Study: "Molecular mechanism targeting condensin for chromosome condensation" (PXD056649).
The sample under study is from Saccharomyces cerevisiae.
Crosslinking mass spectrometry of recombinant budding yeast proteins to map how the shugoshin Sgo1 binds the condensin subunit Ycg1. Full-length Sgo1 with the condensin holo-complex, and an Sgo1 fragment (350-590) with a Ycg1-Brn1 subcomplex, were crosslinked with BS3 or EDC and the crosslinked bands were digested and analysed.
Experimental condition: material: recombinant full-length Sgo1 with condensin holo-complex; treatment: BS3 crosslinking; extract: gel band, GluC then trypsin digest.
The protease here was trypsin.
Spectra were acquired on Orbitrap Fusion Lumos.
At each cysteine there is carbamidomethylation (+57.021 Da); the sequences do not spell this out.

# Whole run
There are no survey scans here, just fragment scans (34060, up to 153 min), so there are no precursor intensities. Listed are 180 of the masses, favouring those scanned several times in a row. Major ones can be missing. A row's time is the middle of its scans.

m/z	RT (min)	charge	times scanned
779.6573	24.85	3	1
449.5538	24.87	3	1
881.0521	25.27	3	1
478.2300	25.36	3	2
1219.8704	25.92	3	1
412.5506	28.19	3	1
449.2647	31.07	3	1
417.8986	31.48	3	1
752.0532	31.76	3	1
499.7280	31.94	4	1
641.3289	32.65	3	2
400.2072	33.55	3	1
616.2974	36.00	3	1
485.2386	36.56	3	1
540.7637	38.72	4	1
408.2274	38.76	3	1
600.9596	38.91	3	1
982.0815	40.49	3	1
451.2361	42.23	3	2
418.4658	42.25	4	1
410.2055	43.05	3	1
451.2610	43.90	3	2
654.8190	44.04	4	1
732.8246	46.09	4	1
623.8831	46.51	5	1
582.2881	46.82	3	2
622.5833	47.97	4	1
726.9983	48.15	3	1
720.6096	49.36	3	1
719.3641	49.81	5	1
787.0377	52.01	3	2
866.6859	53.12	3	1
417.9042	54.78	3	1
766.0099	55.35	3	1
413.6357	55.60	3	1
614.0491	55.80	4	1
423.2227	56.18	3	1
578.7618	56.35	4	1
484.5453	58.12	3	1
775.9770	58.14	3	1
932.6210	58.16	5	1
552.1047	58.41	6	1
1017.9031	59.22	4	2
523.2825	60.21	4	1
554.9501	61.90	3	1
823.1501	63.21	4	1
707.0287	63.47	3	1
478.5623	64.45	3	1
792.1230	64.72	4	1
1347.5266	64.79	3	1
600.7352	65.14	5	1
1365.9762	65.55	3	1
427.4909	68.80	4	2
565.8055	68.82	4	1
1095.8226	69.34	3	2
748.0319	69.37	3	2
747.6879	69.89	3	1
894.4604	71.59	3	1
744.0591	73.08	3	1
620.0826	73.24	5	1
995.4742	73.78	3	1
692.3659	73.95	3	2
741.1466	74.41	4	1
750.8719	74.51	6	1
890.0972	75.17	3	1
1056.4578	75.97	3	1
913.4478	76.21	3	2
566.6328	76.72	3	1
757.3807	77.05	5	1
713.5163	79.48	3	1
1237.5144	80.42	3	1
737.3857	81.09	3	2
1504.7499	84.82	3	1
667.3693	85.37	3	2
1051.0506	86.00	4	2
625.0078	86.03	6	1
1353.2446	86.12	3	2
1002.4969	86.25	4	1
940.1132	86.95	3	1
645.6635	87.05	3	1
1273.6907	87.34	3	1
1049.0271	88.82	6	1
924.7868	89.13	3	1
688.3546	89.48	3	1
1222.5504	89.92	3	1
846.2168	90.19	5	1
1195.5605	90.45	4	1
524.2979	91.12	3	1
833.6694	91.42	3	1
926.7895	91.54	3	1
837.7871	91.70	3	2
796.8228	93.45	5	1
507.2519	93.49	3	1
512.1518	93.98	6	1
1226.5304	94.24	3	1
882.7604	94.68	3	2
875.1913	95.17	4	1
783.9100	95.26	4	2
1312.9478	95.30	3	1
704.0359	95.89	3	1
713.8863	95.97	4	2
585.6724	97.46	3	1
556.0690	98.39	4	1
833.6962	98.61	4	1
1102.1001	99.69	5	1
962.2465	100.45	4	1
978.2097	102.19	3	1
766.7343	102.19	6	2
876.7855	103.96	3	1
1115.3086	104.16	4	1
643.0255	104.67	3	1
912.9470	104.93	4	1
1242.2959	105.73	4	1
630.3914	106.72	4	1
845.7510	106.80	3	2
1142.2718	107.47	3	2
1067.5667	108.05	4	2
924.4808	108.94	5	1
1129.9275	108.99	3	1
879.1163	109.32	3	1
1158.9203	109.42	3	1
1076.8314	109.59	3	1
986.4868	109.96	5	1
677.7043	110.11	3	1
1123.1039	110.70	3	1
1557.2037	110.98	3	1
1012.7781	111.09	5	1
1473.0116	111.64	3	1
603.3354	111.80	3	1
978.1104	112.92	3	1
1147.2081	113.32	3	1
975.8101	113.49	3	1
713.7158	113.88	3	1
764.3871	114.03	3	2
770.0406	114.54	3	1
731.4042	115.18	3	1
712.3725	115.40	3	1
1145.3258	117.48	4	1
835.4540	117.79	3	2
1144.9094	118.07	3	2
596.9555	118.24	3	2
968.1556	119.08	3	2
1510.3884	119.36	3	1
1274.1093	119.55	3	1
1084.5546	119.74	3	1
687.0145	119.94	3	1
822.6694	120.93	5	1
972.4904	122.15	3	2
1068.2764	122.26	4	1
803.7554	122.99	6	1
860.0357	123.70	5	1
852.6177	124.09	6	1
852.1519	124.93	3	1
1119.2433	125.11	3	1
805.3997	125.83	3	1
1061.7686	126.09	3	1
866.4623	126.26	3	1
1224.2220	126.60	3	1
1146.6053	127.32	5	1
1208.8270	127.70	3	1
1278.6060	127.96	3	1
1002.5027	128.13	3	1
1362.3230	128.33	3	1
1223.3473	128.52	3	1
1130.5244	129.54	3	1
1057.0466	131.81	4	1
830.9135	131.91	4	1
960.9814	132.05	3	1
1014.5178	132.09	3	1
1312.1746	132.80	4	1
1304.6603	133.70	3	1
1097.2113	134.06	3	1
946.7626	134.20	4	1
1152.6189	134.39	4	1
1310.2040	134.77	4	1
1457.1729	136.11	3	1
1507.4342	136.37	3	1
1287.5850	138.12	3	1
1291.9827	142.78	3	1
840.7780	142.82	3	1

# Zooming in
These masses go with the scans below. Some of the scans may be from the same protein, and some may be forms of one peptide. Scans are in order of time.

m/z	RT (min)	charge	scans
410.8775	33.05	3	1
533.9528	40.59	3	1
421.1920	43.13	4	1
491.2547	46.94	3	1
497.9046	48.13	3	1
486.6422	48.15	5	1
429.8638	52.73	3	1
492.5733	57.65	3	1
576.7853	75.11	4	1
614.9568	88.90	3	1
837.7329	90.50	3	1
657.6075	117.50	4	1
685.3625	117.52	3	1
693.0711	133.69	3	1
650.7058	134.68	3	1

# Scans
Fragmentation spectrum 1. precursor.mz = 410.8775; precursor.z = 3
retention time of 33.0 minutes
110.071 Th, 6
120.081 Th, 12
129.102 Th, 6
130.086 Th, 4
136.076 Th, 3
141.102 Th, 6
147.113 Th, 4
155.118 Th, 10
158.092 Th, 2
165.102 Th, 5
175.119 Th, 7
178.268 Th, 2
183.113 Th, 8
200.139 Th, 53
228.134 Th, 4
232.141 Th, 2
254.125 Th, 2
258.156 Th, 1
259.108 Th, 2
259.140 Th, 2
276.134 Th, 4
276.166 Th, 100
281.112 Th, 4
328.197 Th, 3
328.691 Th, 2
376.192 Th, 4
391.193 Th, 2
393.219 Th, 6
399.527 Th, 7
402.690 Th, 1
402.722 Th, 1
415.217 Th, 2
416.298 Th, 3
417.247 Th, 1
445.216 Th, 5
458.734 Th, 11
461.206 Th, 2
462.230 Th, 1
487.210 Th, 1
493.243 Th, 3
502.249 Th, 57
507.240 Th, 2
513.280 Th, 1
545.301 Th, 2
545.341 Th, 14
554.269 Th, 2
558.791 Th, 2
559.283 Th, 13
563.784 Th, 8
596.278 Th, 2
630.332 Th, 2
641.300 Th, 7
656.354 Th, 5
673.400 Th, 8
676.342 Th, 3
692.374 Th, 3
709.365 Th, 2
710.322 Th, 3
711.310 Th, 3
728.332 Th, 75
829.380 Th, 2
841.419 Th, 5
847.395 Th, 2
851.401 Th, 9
Shortlist:
1) NISSNRPADTR (confidence 0.99)
Protein: Cap-associated protein CAF20 (CAF20, P12962)
Annotation:
mz,ion
158.09,y1-NH3
175.12,y1
200.14,a2
228.13,b2
258.16,y2-H2O
259.14,y2-NH3
276.17,y2
376.19,b7-H2O++
391.19,y3
415.22,y7++
445.22,internal SSNR
458.73,y8++
462.23,y4
493.24,y9-H2O++
502.25,y9++
558.79,y10++
559.28,y5

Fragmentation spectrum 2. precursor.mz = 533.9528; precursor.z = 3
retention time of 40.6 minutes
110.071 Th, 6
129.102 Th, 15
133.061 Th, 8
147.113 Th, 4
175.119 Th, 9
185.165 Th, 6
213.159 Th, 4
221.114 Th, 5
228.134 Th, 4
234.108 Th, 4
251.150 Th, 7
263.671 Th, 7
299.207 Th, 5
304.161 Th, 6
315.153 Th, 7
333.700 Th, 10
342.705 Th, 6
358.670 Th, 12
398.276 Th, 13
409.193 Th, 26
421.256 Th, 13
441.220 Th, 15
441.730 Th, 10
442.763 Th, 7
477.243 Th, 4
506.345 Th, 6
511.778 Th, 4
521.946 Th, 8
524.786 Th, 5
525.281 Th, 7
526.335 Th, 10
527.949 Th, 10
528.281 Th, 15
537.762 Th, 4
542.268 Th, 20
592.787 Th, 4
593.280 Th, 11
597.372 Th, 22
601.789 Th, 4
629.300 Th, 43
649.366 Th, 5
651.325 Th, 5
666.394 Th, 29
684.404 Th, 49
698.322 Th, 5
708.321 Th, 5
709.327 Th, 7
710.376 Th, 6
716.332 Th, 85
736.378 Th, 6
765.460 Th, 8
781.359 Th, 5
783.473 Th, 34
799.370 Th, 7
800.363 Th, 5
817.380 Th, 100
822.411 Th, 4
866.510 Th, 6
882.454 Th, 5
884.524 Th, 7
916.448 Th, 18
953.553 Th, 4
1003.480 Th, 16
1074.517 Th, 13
Shortlist:
1) KGIVQASVTSSTHER (confidence 0.99)
Protein: DNA-directed RNA polymerase III subunit RPC2 (RET1, P22276)
Annotation:
mz,ion
110.07,H immonium
175.12,y1
185.17,internal IV-CO
213.16,internal IV
221.11,y3++
228.13,internal VQ
263.67,b5++
299.21,b3
304.16,y2
315.15,y5++
333.70,b7-H2O++
342.71,b7++
358.67,y6++
398.28,b4
409.19,y7++
441.22,y3
442.76,b9++
526.34,b5
527.95,p-H2O+++
528.28,p-NH3+++
537.76,y10++
542.27,y4
592.79,y11-H2O++
593.28,y11-NH3++
597.37,b6
601.79,y11++
629.30,y5
651.33,y12++
666.39,b7-H2O
684.40,b7
698.32,y6-H2O
716.33,y6
736.38,y14++
765.46,b8-H2O
783.47,b8
799.37,y7-H2O
817.38,y7
866.51,b9-H2O
884.52,b9
916.45,y8
1003.48,y9
1074.52,y10

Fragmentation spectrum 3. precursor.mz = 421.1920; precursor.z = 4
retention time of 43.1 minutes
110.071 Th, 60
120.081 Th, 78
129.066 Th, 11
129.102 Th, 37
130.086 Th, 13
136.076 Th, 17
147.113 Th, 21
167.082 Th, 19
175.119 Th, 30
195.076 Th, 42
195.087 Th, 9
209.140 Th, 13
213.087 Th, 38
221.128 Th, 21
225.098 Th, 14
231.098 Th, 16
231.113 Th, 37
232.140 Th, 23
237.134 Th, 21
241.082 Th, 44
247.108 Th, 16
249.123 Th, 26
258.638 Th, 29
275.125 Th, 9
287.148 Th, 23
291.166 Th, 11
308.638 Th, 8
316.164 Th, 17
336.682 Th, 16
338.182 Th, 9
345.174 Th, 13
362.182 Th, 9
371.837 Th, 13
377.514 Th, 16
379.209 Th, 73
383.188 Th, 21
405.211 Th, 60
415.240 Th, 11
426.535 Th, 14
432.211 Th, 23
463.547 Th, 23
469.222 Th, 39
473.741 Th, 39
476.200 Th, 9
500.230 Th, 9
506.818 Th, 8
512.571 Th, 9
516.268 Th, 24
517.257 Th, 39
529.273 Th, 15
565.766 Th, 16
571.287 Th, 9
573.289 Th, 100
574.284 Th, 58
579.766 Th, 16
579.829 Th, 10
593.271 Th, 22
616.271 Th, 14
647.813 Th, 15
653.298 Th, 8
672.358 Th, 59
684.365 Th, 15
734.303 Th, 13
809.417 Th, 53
Shortlist:
1) EEEFNSHHVGHFGR (confidence 0.99)
Protein: Cap-associated protein CAF20 (CAF20, P12962)
Annotation:
mz,ion
110.07,H immonium
120.08,F immonium
175.12,y1
195.09,internal GH
209.14,internal HV-CO
225.10,internal SH
231.10,a2
232.14,y2
237.13,internal HV
241.08,b2-H2O
258.64,y4++
275.13,internal HH
287.15,y5++
316.16,y8+++
336.68,y6++
345.17,y9+++
362.18,y3-NH3
379.21,y3
383.19,y10+++
405.21,y7++
432.21,y11+++
473.74,y8++
476.20,internal NSHH
516.27,y4
517.26,y9++
565.77,y10-NH3++
573.29,y5
574.28,y10++
647.81,y11++
672.36,y6
809.42,y7

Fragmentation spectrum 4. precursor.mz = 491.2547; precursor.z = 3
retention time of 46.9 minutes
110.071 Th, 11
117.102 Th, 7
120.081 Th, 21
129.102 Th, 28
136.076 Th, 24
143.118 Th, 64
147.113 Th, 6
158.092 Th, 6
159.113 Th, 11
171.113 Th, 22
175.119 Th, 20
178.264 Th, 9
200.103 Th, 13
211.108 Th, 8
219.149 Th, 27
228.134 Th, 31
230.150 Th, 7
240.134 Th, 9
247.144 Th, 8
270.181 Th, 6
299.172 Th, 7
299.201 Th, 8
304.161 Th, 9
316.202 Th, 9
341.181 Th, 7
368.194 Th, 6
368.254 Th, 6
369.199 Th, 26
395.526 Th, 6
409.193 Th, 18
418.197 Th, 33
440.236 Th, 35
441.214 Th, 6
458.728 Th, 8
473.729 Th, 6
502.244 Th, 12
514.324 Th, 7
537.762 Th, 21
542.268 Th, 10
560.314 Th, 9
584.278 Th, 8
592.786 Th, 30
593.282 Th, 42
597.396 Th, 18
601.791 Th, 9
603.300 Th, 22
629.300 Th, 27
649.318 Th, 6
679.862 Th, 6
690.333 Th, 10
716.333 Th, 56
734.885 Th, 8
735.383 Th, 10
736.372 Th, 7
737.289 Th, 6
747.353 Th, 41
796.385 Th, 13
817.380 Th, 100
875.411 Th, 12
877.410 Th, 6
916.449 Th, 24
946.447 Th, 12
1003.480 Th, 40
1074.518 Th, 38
Against scan 2, this peptide measures about 128.09 Da lighter. Recurring here: that scan's y6, y7, y7++, y8, y9, y10, y10++ and y11++. Shifted by that mass: that scan's b3 to 171.11 (b2 here), b4 to 270.18 (b3 here).
Shortlist:
1) GIVQASVTSSTHER (confidence 0.99)
Protein: DNA-directed RNA polymerase III subunit RPC2 (RET1, P22276)
Annotation:
mz,ion
110.07,H immonium
143.12,a2
158.09,y1-NH3
171.11,b2
175.12,y1
200.10,internal QA
228.13,internal VQ
270.18,b3
299.17,internal VQA
304.16,y2
409.19,y7++
458.73,y8++
502.24,y9++
537.76,y10++
542.27,y4
592.79,y11-H2O++
593.28,y11-NH3++
601.79,y11++
629.30,y5
649.32,b13++
716.33,y6
817.38,y7
916.45,y8
1003.48,y9
1074.52,y10

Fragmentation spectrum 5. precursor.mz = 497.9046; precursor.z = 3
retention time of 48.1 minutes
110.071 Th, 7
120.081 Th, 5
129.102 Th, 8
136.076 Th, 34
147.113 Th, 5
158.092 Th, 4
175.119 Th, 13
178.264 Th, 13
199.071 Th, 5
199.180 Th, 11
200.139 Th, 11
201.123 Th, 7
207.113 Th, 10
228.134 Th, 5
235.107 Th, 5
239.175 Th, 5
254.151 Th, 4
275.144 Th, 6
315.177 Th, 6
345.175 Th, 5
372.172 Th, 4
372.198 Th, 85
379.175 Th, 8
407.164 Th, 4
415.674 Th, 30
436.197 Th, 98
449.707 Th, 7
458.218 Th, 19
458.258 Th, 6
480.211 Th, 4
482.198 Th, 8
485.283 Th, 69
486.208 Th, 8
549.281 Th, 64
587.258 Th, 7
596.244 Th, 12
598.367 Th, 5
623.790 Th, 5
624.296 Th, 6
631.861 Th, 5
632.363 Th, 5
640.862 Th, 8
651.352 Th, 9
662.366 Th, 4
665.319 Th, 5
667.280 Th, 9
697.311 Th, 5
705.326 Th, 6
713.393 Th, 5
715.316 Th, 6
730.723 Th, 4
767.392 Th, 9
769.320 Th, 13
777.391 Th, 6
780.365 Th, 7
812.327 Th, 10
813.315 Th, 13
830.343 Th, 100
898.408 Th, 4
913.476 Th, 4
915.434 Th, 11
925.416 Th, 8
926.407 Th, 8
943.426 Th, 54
Shortlist:
1) YANHTQDIIGGM(+15.99)R (confidence 0.99)
Protein: DNA-directed RNA polymerase III subunit RPC2 (RET1, P22276)
Annotation:
mz,ion
110.07,H immonium
136.08,Y immonium
158.09,y1-NH3
175.12,y1
207.11,a2
228.13,internal IGG
235.11,b2
275.14,y5++
315.18,y3-CH4SO
372.20,y4-CH4SO
379.18,y3
407.16,b7-NH3++
415.67,b7++
436.20,y4
458.22,a4
482.20,internal HTQD
485.28,y5-CH4SO
486.21,b4
549.28,y5
587.26,b5
598.37,y6-CH4SO
662.37,y6
697.31,b6-H2O
713.39,y7-CH4SO
715.32,b6
777.39,y7
812.33,b7-H2O
813.32,b7-NH3
830.34,b7
915.43,a8
925.42,b8-H2O
926.41,b8-NH3
943.43,b8

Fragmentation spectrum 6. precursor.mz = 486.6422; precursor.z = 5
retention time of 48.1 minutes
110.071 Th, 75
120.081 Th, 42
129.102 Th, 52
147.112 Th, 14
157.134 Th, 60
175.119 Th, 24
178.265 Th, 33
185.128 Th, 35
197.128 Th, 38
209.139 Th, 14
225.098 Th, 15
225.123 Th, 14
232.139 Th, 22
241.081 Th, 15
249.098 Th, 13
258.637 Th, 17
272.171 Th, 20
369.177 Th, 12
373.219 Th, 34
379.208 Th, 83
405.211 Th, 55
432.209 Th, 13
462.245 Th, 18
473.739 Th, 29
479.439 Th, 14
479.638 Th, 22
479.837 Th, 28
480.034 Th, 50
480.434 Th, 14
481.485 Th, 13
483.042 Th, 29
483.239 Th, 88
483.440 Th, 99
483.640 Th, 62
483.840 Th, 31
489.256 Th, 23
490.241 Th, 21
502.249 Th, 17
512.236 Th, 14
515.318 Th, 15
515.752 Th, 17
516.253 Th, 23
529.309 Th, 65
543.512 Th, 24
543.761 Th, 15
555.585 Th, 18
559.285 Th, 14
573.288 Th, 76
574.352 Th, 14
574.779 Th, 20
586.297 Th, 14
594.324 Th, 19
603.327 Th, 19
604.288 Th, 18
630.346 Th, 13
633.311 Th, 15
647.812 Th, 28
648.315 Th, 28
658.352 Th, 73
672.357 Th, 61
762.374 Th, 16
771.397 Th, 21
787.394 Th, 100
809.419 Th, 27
Relative to scan 3, the neutral mass is about 747.44 Da heavier. The peaks in common include scan 3's y4++, y5, y6, y7, y7++, y8++, y11++ and y11+++.
Shortlist:
1) QLQHLKEEEFNSHHVGHFGR (confidence 0.90)
Protein: Cap-associated protein CAF20 (CAF20, P12962)
Annotation:
mz,ion
110.07,H immonium
120.08,F immonium
175.12,y1
225.12,b2-NH3
232.14,y2
258.64,y4++
379.21,y3
405.21,y7++
432.21,y11+++
473.74,y8++
483.04,p-H2O^5
483.24,p-NH3^5
483.44,p-NH3^5 iso1
483.64,p-NH3^5 iso2
483.84,p-NH3^5 iso3
489.26,b4-H2O
490.24,b4-NH3
559.29,b9-H2O++
573.29,y5
603.33,b5-NH3
633.31,b10-NH3++
647.81,y11++
648.32,y11++ iso1
672.36,y6
809.42,y7

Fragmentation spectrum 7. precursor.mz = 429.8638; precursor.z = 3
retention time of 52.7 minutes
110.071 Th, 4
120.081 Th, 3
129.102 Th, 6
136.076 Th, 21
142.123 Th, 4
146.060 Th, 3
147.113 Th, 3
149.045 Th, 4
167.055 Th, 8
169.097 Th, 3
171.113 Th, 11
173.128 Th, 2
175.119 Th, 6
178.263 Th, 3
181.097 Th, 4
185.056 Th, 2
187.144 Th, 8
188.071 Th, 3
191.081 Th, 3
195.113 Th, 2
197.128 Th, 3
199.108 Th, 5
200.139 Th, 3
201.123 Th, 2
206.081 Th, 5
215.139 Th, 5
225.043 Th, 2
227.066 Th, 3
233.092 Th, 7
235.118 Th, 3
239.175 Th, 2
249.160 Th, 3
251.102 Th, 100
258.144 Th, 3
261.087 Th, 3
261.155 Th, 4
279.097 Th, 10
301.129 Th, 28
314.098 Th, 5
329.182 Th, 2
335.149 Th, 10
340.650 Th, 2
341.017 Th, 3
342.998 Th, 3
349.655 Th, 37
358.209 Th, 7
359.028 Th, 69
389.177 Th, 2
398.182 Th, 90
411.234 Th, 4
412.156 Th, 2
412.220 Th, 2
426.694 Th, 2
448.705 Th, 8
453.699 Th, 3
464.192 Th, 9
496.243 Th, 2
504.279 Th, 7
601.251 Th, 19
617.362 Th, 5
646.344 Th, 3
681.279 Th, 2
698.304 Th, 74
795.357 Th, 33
Shortlist:
1) DYLTPPHECR (confidence 0.99)
Protein: DNA-directed RNA polymerase III subunit RPC2 (RET1, P22276)
Annotation:
mz,ion
110.07,H immonium
136.08,Y immonium
171.11,internal TP-CO
175.12,y1
181.10,internal TP-H2O
187.14,internal LT-CO
195.11,internal PP
197.13,internal LT-H2O
199.11,internal TP
215.14,internal LT
235.12,internal PH
251.10,a2
261.09,b2-H2O
279.10,b2
301.13,y4++
335.15,y2
340.65,y5-H2O++
349.66,y5++
389.18,y6-H2O++
398.18,y6++
448.71,y7++
464.19,y3
496.24,y8-H2O++
601.25,y4
681.28,y5-NH3
698.30,y5
795.36,y6

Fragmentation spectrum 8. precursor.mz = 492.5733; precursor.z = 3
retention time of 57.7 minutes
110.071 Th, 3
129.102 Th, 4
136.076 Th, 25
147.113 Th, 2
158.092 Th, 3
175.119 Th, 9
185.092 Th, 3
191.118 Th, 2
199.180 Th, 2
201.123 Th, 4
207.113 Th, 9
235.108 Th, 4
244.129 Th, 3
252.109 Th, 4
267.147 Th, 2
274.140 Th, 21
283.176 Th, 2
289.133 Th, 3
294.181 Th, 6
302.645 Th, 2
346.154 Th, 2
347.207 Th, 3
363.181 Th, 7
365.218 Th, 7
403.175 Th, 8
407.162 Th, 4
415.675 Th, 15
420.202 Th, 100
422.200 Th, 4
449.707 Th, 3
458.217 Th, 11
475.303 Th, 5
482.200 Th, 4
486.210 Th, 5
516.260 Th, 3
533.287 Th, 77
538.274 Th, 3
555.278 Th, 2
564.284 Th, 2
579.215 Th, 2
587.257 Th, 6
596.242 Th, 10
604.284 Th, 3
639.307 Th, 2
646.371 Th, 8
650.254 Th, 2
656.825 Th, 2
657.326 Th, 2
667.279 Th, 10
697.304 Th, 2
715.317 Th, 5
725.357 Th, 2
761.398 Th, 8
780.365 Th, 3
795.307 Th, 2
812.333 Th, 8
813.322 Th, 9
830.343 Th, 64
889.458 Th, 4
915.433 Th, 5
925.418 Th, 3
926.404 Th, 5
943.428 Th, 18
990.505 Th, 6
Against scan 5, the neutral mass is about 15.99 Da lighter. Shared peaks include scan 5's b2, b4, b5, b6, b7, b7++, b8 and y1. Moved by the same mass, divided by the ion's charge: that scan's y3 to 363.18, y4 to 420.20, y5 to 533.29, y5++ to 267.15, y6 to 646.37.
Shortlist:
1) YANHTQDIIGGMR (confidence 0.99)
Protein: DNA-directed RNA polymerase III subunit RPC2 (RET1, P22276)
Annotation:
mz,ion
110.07,H immonium
136.08,Y immonium
158.09,y1-NH3
175.12,y1
207.11,a2
235.11,b2
252.11,internal NH
267.15,y5++
289.13,y2-NH3
346.15,y3-NH3
363.18,y3
403.18,y4-NH3
407.16,b7-NH3++
415.68,b7++
420.20,y4
458.22,a4
482.20,internal HTQD
486.21,b4
516.26,y5-NH3
533.29,y5
555.28,y10-H2O++
564.28,y10++
587.26,b5
646.37,y6
656.83,y12++
657.33,y12++ iso1
697.30,b6-H2O
715.32,b6
761.40,y7
812.33,b7-H2O
813.32,b7-NH3
830.34,b7
889.46,y8
915.43,a8
925.42,b8-H2O
926.40,b8-NH3
943.43,b8
990.51,y9

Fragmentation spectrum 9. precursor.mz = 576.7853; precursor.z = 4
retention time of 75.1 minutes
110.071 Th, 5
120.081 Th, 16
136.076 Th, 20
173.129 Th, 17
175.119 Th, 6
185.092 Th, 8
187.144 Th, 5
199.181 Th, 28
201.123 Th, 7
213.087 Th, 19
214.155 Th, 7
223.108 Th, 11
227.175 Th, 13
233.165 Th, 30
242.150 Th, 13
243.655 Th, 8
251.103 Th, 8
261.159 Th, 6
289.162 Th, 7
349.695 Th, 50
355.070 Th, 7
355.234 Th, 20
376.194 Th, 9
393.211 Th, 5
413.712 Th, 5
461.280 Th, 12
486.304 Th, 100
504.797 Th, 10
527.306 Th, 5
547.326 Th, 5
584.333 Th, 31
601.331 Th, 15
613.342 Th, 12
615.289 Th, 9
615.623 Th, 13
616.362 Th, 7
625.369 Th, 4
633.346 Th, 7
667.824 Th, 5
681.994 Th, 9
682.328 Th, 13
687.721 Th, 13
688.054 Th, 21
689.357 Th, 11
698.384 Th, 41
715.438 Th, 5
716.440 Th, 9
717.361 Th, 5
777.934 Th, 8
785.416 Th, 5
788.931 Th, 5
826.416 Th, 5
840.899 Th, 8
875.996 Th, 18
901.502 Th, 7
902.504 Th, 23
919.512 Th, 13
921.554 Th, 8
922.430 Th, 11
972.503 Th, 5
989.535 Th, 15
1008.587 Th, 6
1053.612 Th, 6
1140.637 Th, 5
Shortlist:
1) FISIYSNSHQMAVHIATDGGR (confidence 0.90)
Protein: DNA-directed RNA polymerase III subunit RPC2 (RET1, P22276)
Annotation:
mz,ion
110.07,H immonium
120.08,F immonium
136.08,Y immonium
175.12,y1
233.17,a2
261.16,b2
289.16,y3
413.71,y8++
461.28,b4
615.29,y17+++
615.62,y17+++ iso1
681.99,y19+++
682.33,y19+++ iso1
689.36,y7
826.42,y8
840.90,y16++
922.43,y17++

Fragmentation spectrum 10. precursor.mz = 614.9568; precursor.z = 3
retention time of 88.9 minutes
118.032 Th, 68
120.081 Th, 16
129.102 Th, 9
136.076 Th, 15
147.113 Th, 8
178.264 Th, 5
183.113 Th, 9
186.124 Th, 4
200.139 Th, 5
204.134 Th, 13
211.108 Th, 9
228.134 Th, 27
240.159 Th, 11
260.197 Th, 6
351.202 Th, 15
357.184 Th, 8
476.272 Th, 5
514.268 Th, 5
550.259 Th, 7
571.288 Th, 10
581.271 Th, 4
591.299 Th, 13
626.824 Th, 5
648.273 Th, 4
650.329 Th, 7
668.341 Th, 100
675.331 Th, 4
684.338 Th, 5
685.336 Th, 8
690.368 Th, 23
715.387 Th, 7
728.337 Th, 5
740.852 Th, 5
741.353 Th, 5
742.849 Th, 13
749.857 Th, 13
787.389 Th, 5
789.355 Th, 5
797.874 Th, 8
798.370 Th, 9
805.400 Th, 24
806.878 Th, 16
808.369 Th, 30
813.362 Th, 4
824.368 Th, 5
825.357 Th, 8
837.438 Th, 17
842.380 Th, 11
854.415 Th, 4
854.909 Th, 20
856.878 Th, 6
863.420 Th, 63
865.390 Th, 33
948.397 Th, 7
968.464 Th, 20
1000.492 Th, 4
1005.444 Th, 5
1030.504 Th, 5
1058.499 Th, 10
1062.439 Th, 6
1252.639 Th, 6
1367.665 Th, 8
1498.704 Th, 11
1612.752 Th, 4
Shortlist:
1) QHLDSFNYFVDTDLK isolated at M+1 (confidence 0.90)
Protein: DNA-directed RNA polymerase III subunit RPC2 (RET1, P22276)
Annotation:
mz,ion
120.08,F immonium
129.10,y1-H2O
136.08,Y immonium
147.11,y1
260.20,y2
476.27,y4
581.27,b5
591.30,y5
690.37,y6
728.34,b6
824.37,b7-H2O
825.36,b7-NH3
837.44,y7
842.38,b7
1000.49,y8
1005.44,b8

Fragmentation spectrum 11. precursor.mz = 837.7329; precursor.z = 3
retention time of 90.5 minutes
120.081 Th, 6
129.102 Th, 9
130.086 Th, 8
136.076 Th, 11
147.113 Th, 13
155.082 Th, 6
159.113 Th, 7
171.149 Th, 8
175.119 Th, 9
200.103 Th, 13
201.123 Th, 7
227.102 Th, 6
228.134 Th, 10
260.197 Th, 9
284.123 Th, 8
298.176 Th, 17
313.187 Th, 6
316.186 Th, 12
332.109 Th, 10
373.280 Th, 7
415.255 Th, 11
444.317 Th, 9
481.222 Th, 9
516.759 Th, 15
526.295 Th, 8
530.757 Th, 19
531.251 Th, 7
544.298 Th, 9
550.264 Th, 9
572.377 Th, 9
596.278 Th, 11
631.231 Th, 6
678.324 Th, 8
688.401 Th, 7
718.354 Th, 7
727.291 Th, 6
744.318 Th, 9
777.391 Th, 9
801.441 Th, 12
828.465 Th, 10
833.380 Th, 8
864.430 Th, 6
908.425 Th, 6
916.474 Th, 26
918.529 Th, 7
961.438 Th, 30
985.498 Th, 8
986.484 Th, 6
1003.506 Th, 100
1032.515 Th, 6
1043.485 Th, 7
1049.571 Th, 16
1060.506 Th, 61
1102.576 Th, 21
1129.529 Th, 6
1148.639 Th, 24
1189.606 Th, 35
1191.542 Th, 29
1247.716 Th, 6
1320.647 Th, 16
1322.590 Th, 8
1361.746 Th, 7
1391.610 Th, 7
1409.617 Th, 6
Shortlist:
1) GPEPSHIDQVMMSVSDNDQALIK (confidence 0.99)
Protein: DNA-directed RNA polymerase III subunit RPC2 (RET1, P22276)
Annotation:
mz,ion
129.10,y1-H2O
130.09,y1-NH3
147.11,y1
155.08,b2
200.10,internal QA
227.10,internal PE
228.13,internal QV
260.20,y2
284.12,b3
313.19,internal QAL
373.28,y3
444.32,y4
481.22,b9++
530.76,b10++
550.26,internal PSHID
572.38,y5
596.28,b11++
678.32,internal PSHIDQ
718.35,b7
801.44,y7
833.38,b8
916.47,y8
961.44,b9
985.50,y9-H2O
986.48,y9-NH3
1003.51,y9
1032.52,a10
1043.49,b10-NH3
1060.51,b10
1102.58,y10
1189.61,y11
1191.54,b11
1320.65,y12
1322.59,b12
1391.61,b13-H2O
1409.62,b13

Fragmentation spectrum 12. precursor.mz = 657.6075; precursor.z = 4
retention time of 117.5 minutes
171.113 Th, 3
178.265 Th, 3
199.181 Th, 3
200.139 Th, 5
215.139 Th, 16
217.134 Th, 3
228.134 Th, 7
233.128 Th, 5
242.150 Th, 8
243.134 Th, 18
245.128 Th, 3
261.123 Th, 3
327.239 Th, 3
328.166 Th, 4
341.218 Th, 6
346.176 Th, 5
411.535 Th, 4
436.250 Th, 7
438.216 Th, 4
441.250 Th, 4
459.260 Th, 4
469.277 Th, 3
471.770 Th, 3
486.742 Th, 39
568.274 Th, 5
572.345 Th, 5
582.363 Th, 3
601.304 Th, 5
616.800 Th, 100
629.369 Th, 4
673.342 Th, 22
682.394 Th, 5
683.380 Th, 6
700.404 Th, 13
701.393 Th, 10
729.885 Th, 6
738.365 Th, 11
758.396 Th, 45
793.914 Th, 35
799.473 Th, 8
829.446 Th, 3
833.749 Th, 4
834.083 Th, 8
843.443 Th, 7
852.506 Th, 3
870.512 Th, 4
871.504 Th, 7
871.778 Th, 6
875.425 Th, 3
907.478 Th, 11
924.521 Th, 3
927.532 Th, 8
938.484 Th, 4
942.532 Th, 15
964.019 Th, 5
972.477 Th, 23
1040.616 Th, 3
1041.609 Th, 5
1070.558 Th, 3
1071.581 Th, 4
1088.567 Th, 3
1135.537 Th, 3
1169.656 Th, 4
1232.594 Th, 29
Shortlist:
1) IEPFTILGAVAGLIPYPHHNQSPR (confidence 0.99)
Protein: DNA-directed RNA polymerase III subunit RPC2 (RET1, P22276)
Annotation:
mz,ion
171.11,internal LG
215.14,a2
217.13,internal PF-CO
228.13,internal GAV
233.13,internal PY-CO
242.15,internal LGA
243.13,b2
245.13,internal PF
261.12,internal PY
328.17,internal PFT-H2O
341.22,internal LGAV
346.18,internal PFT
411.54,y10+++
438.22,y7++
459.26,internal PFTI
486.74,y8++
568.27,y9++
572.35,internal PFTIL
601.30,y5
616.80,y10++
629.37,internal PFTILG
673.34,y11++
683.38,b6-H2O
701.39,b6
729.89,y12++
738.37,y6
758.40,y13++
793.91,y14++
843.44,y15++
875.43,y7
907.48,y17++
924.52,b9-H2O
942.53,b9
964.02,y18++
972.48,y8
1135.54,y9
1169.66,b12
1232.59,y10

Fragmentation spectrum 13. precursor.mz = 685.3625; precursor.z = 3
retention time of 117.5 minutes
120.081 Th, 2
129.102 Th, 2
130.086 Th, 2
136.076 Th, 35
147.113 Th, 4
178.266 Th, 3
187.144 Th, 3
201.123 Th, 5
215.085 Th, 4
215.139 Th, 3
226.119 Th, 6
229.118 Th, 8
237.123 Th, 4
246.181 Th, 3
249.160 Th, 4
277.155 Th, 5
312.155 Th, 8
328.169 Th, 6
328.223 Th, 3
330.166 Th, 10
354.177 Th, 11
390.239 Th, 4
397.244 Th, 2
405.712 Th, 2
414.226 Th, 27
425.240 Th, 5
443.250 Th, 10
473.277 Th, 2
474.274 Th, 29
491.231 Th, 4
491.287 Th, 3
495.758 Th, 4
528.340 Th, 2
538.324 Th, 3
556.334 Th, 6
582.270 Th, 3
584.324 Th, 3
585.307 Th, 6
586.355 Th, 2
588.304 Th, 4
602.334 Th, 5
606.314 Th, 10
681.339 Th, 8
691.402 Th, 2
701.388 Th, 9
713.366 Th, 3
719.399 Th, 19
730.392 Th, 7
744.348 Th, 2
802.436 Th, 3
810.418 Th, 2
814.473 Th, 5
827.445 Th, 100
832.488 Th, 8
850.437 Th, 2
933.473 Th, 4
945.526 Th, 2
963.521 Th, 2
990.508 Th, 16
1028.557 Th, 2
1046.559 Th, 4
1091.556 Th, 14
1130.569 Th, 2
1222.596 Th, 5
Shortlist:
1) IDTLLYLMTYPQQPMVK (confidence 0.99)
Protein: DNA-directed RNA polymerase III subunit RPC2 (RET1, P22276)
Annotation:
mz,ion
129.10,y1-H2O
130.09,y1-NH3
136.08,Y immonium
147.11,y1
187.14,internal TL-CO
201.12,a2
215.14,internal TL
226.12,internal PQ
229.12,b2
246.18,y2
249.16,internal LY-CO
277.16,internal LY
312.16,b3-H2O
328.17,internal PMV
328.22,internal TLL
330.17,b3
354.18,internal PQQ
390.24,internal LLY
405.71,y7-NH3++
414.23,y7++
425.24,b4-H2O
443.25,b4
474.27,y4
491.29,internal TLLY
495.76,y8++
528.34,a5
538.32,b5-H2O
556.33,b5
582.27,internal PQQPM
585.31,y5-NH3
602.33,y5
681.34,internal PQQPMV
691.40,a6
701.39,b6-H2O
713.37,y6-NH3
719.40,b6
730.39,y6
810.42,y7-NH3
814.47,b7-H2O
827.45,y7
832.49,b7
963.52,b8
990.51,y8
1046.56,b9-H2O
1091.56,y9
1222.60,y10

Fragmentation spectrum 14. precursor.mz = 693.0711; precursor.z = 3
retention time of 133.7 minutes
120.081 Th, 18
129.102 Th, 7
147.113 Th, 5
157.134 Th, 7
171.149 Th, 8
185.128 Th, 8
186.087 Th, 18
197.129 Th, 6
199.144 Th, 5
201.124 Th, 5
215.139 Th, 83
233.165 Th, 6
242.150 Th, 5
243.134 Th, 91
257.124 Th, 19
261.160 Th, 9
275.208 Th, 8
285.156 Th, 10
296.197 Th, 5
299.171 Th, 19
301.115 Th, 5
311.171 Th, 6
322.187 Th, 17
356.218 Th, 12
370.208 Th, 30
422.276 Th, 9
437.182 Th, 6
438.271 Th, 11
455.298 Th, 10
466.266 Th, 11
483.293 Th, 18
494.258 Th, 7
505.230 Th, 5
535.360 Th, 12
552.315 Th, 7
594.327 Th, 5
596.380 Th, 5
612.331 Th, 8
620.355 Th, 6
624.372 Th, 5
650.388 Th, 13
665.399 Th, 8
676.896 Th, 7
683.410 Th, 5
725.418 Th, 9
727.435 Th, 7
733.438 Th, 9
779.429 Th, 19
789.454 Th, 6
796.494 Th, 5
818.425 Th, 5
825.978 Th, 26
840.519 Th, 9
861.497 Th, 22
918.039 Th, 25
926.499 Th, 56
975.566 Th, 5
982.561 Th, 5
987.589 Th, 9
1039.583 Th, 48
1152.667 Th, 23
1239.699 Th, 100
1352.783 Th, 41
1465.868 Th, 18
Shortlist:
1) LELAGQLISLLFEDLFKK (confidence 0.99)
Protein: DNA-directed RNA polymerase III subunit RPC2 (RET1, P22276)
Annotation:
mz,ion
120.08,F immonium
129.10,y1-H2O
147.11,y1
157.13,internal LA-CO
185.13,internal LA
186.09,internal GQ
201.12,internal IS
215.14,a2
233.17,internal LF-CO
242.15,internal QL
243.13,b2
257.12,internal AGQ
261.16,internal LF
275.21,y2
299.17,internal GQL
356.22,b3
370.21,internal LAGQ
422.28,y3
466.27,b5-H2O
505.23,internal LFED
535.36,y4
594.33,b6-H2O
612.33,b6
620.36,y10++
650.39,y5
676.90,y11++
725.42,b7
733.44,y12++
779.43,y6
825.98,y14++
861.50,y15++
918.04,y16++
926.50,y7
982.56,y17++
1039.58,y8
1152.67,y9
1239.70,y10
1352.78,y11
1465.87,y12

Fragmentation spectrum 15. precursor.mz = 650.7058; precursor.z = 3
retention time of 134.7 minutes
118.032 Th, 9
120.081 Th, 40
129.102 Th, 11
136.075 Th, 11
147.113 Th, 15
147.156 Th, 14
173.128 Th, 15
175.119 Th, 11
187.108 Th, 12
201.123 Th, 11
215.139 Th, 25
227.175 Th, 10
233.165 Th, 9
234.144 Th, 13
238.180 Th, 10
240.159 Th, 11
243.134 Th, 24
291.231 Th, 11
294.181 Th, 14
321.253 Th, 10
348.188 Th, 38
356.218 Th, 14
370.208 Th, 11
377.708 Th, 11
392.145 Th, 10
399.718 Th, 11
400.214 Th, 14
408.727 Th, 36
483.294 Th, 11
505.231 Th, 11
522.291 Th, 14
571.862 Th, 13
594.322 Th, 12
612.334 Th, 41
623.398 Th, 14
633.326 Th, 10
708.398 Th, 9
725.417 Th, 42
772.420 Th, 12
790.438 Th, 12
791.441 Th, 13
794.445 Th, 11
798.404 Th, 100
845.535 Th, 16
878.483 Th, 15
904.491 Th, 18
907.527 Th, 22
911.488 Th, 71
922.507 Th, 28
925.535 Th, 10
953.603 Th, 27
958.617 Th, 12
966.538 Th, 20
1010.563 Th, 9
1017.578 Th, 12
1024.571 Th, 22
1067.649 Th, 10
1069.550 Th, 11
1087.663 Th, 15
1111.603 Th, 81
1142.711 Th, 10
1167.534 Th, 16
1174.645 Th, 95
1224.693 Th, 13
Shortlist:
1) LELAGQLISLLFEDLFK isolated at M+1 (confidence 0.99)
Protein: DNA-directed RNA polymerase III subunit RPC2 (RET1, P22276)
Annotation:
mz,ion
120.08,F immonium
129.10,y1-H2O
147.11,y1
173.13,internal IS-CO
201.12,internal IS
215.14,a2
227.18,internal LI
243.13,b2
294.18,y2
356.22,b3
370.21,internal LAGQ
392.15,internal FED
505.23,internal LFED
522.29,y4
594.32,b6-H2O
612.33,b6
633.33,y5-H2O
708.40,b7-NH3
725.42,b7
798.40,y6
907.53,b9-H2O
911.49,y7
925.54,b9
1024.57,y8
1111.60,y9
1224.69,y10

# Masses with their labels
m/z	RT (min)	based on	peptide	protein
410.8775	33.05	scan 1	NISSNRPADTR	CAF20
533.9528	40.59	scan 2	KGIVQASVTSSTHER	RET1
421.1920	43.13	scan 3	EEEFNSHHVGHFGR	CAF20
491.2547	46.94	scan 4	GIVQASVTSSTHER	RET1
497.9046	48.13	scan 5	YANHTQDIIGGM(+15.99)R	RET1
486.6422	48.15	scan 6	QLQHLKEEEFNSHHVGHFGR	CAF20
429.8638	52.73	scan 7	DYLTPPHECR	RET1
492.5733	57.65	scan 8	YANHTQDIIGGMR	RET1
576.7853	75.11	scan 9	FISIYSNSHQMAVHIATDGGR	RET1
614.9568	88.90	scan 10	QHLDSFNYFVDTDLK isolated at M+1	RET1
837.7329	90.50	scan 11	GPEPSHIDQVMMSVSDNDQALIK	RET1
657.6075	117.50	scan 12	IEPFTILGAVAGLIPYPHHNQSPR	RET1
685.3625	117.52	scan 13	IDTLLYLMTYPQQPMVK	RET1
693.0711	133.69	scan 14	LELAGQLISLLFEDLFKK	RET1
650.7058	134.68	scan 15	LELAGQLISLLFEDLFK isolated at M+1	RET1

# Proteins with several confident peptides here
- Scans 1, 3 and 6: 3 peptides of Cap-associated protein CAF20 (CAF20, P12962). These scans cover residues 36-55 and 125-135 of its 161 residues.
- Scans 2, 4, 5, 7, 8, 9, 10, 11, 12, 13, 14 and 15: 11 peptides of DNA-directed RNA polymerase III subunit RPC2 (RET1, P22276). These scans cover residues 60-74, 110-119, 213-227, 377-394, 587-607, 675-698, 721-737, 798-810 and 875-897 of its 1149 residues.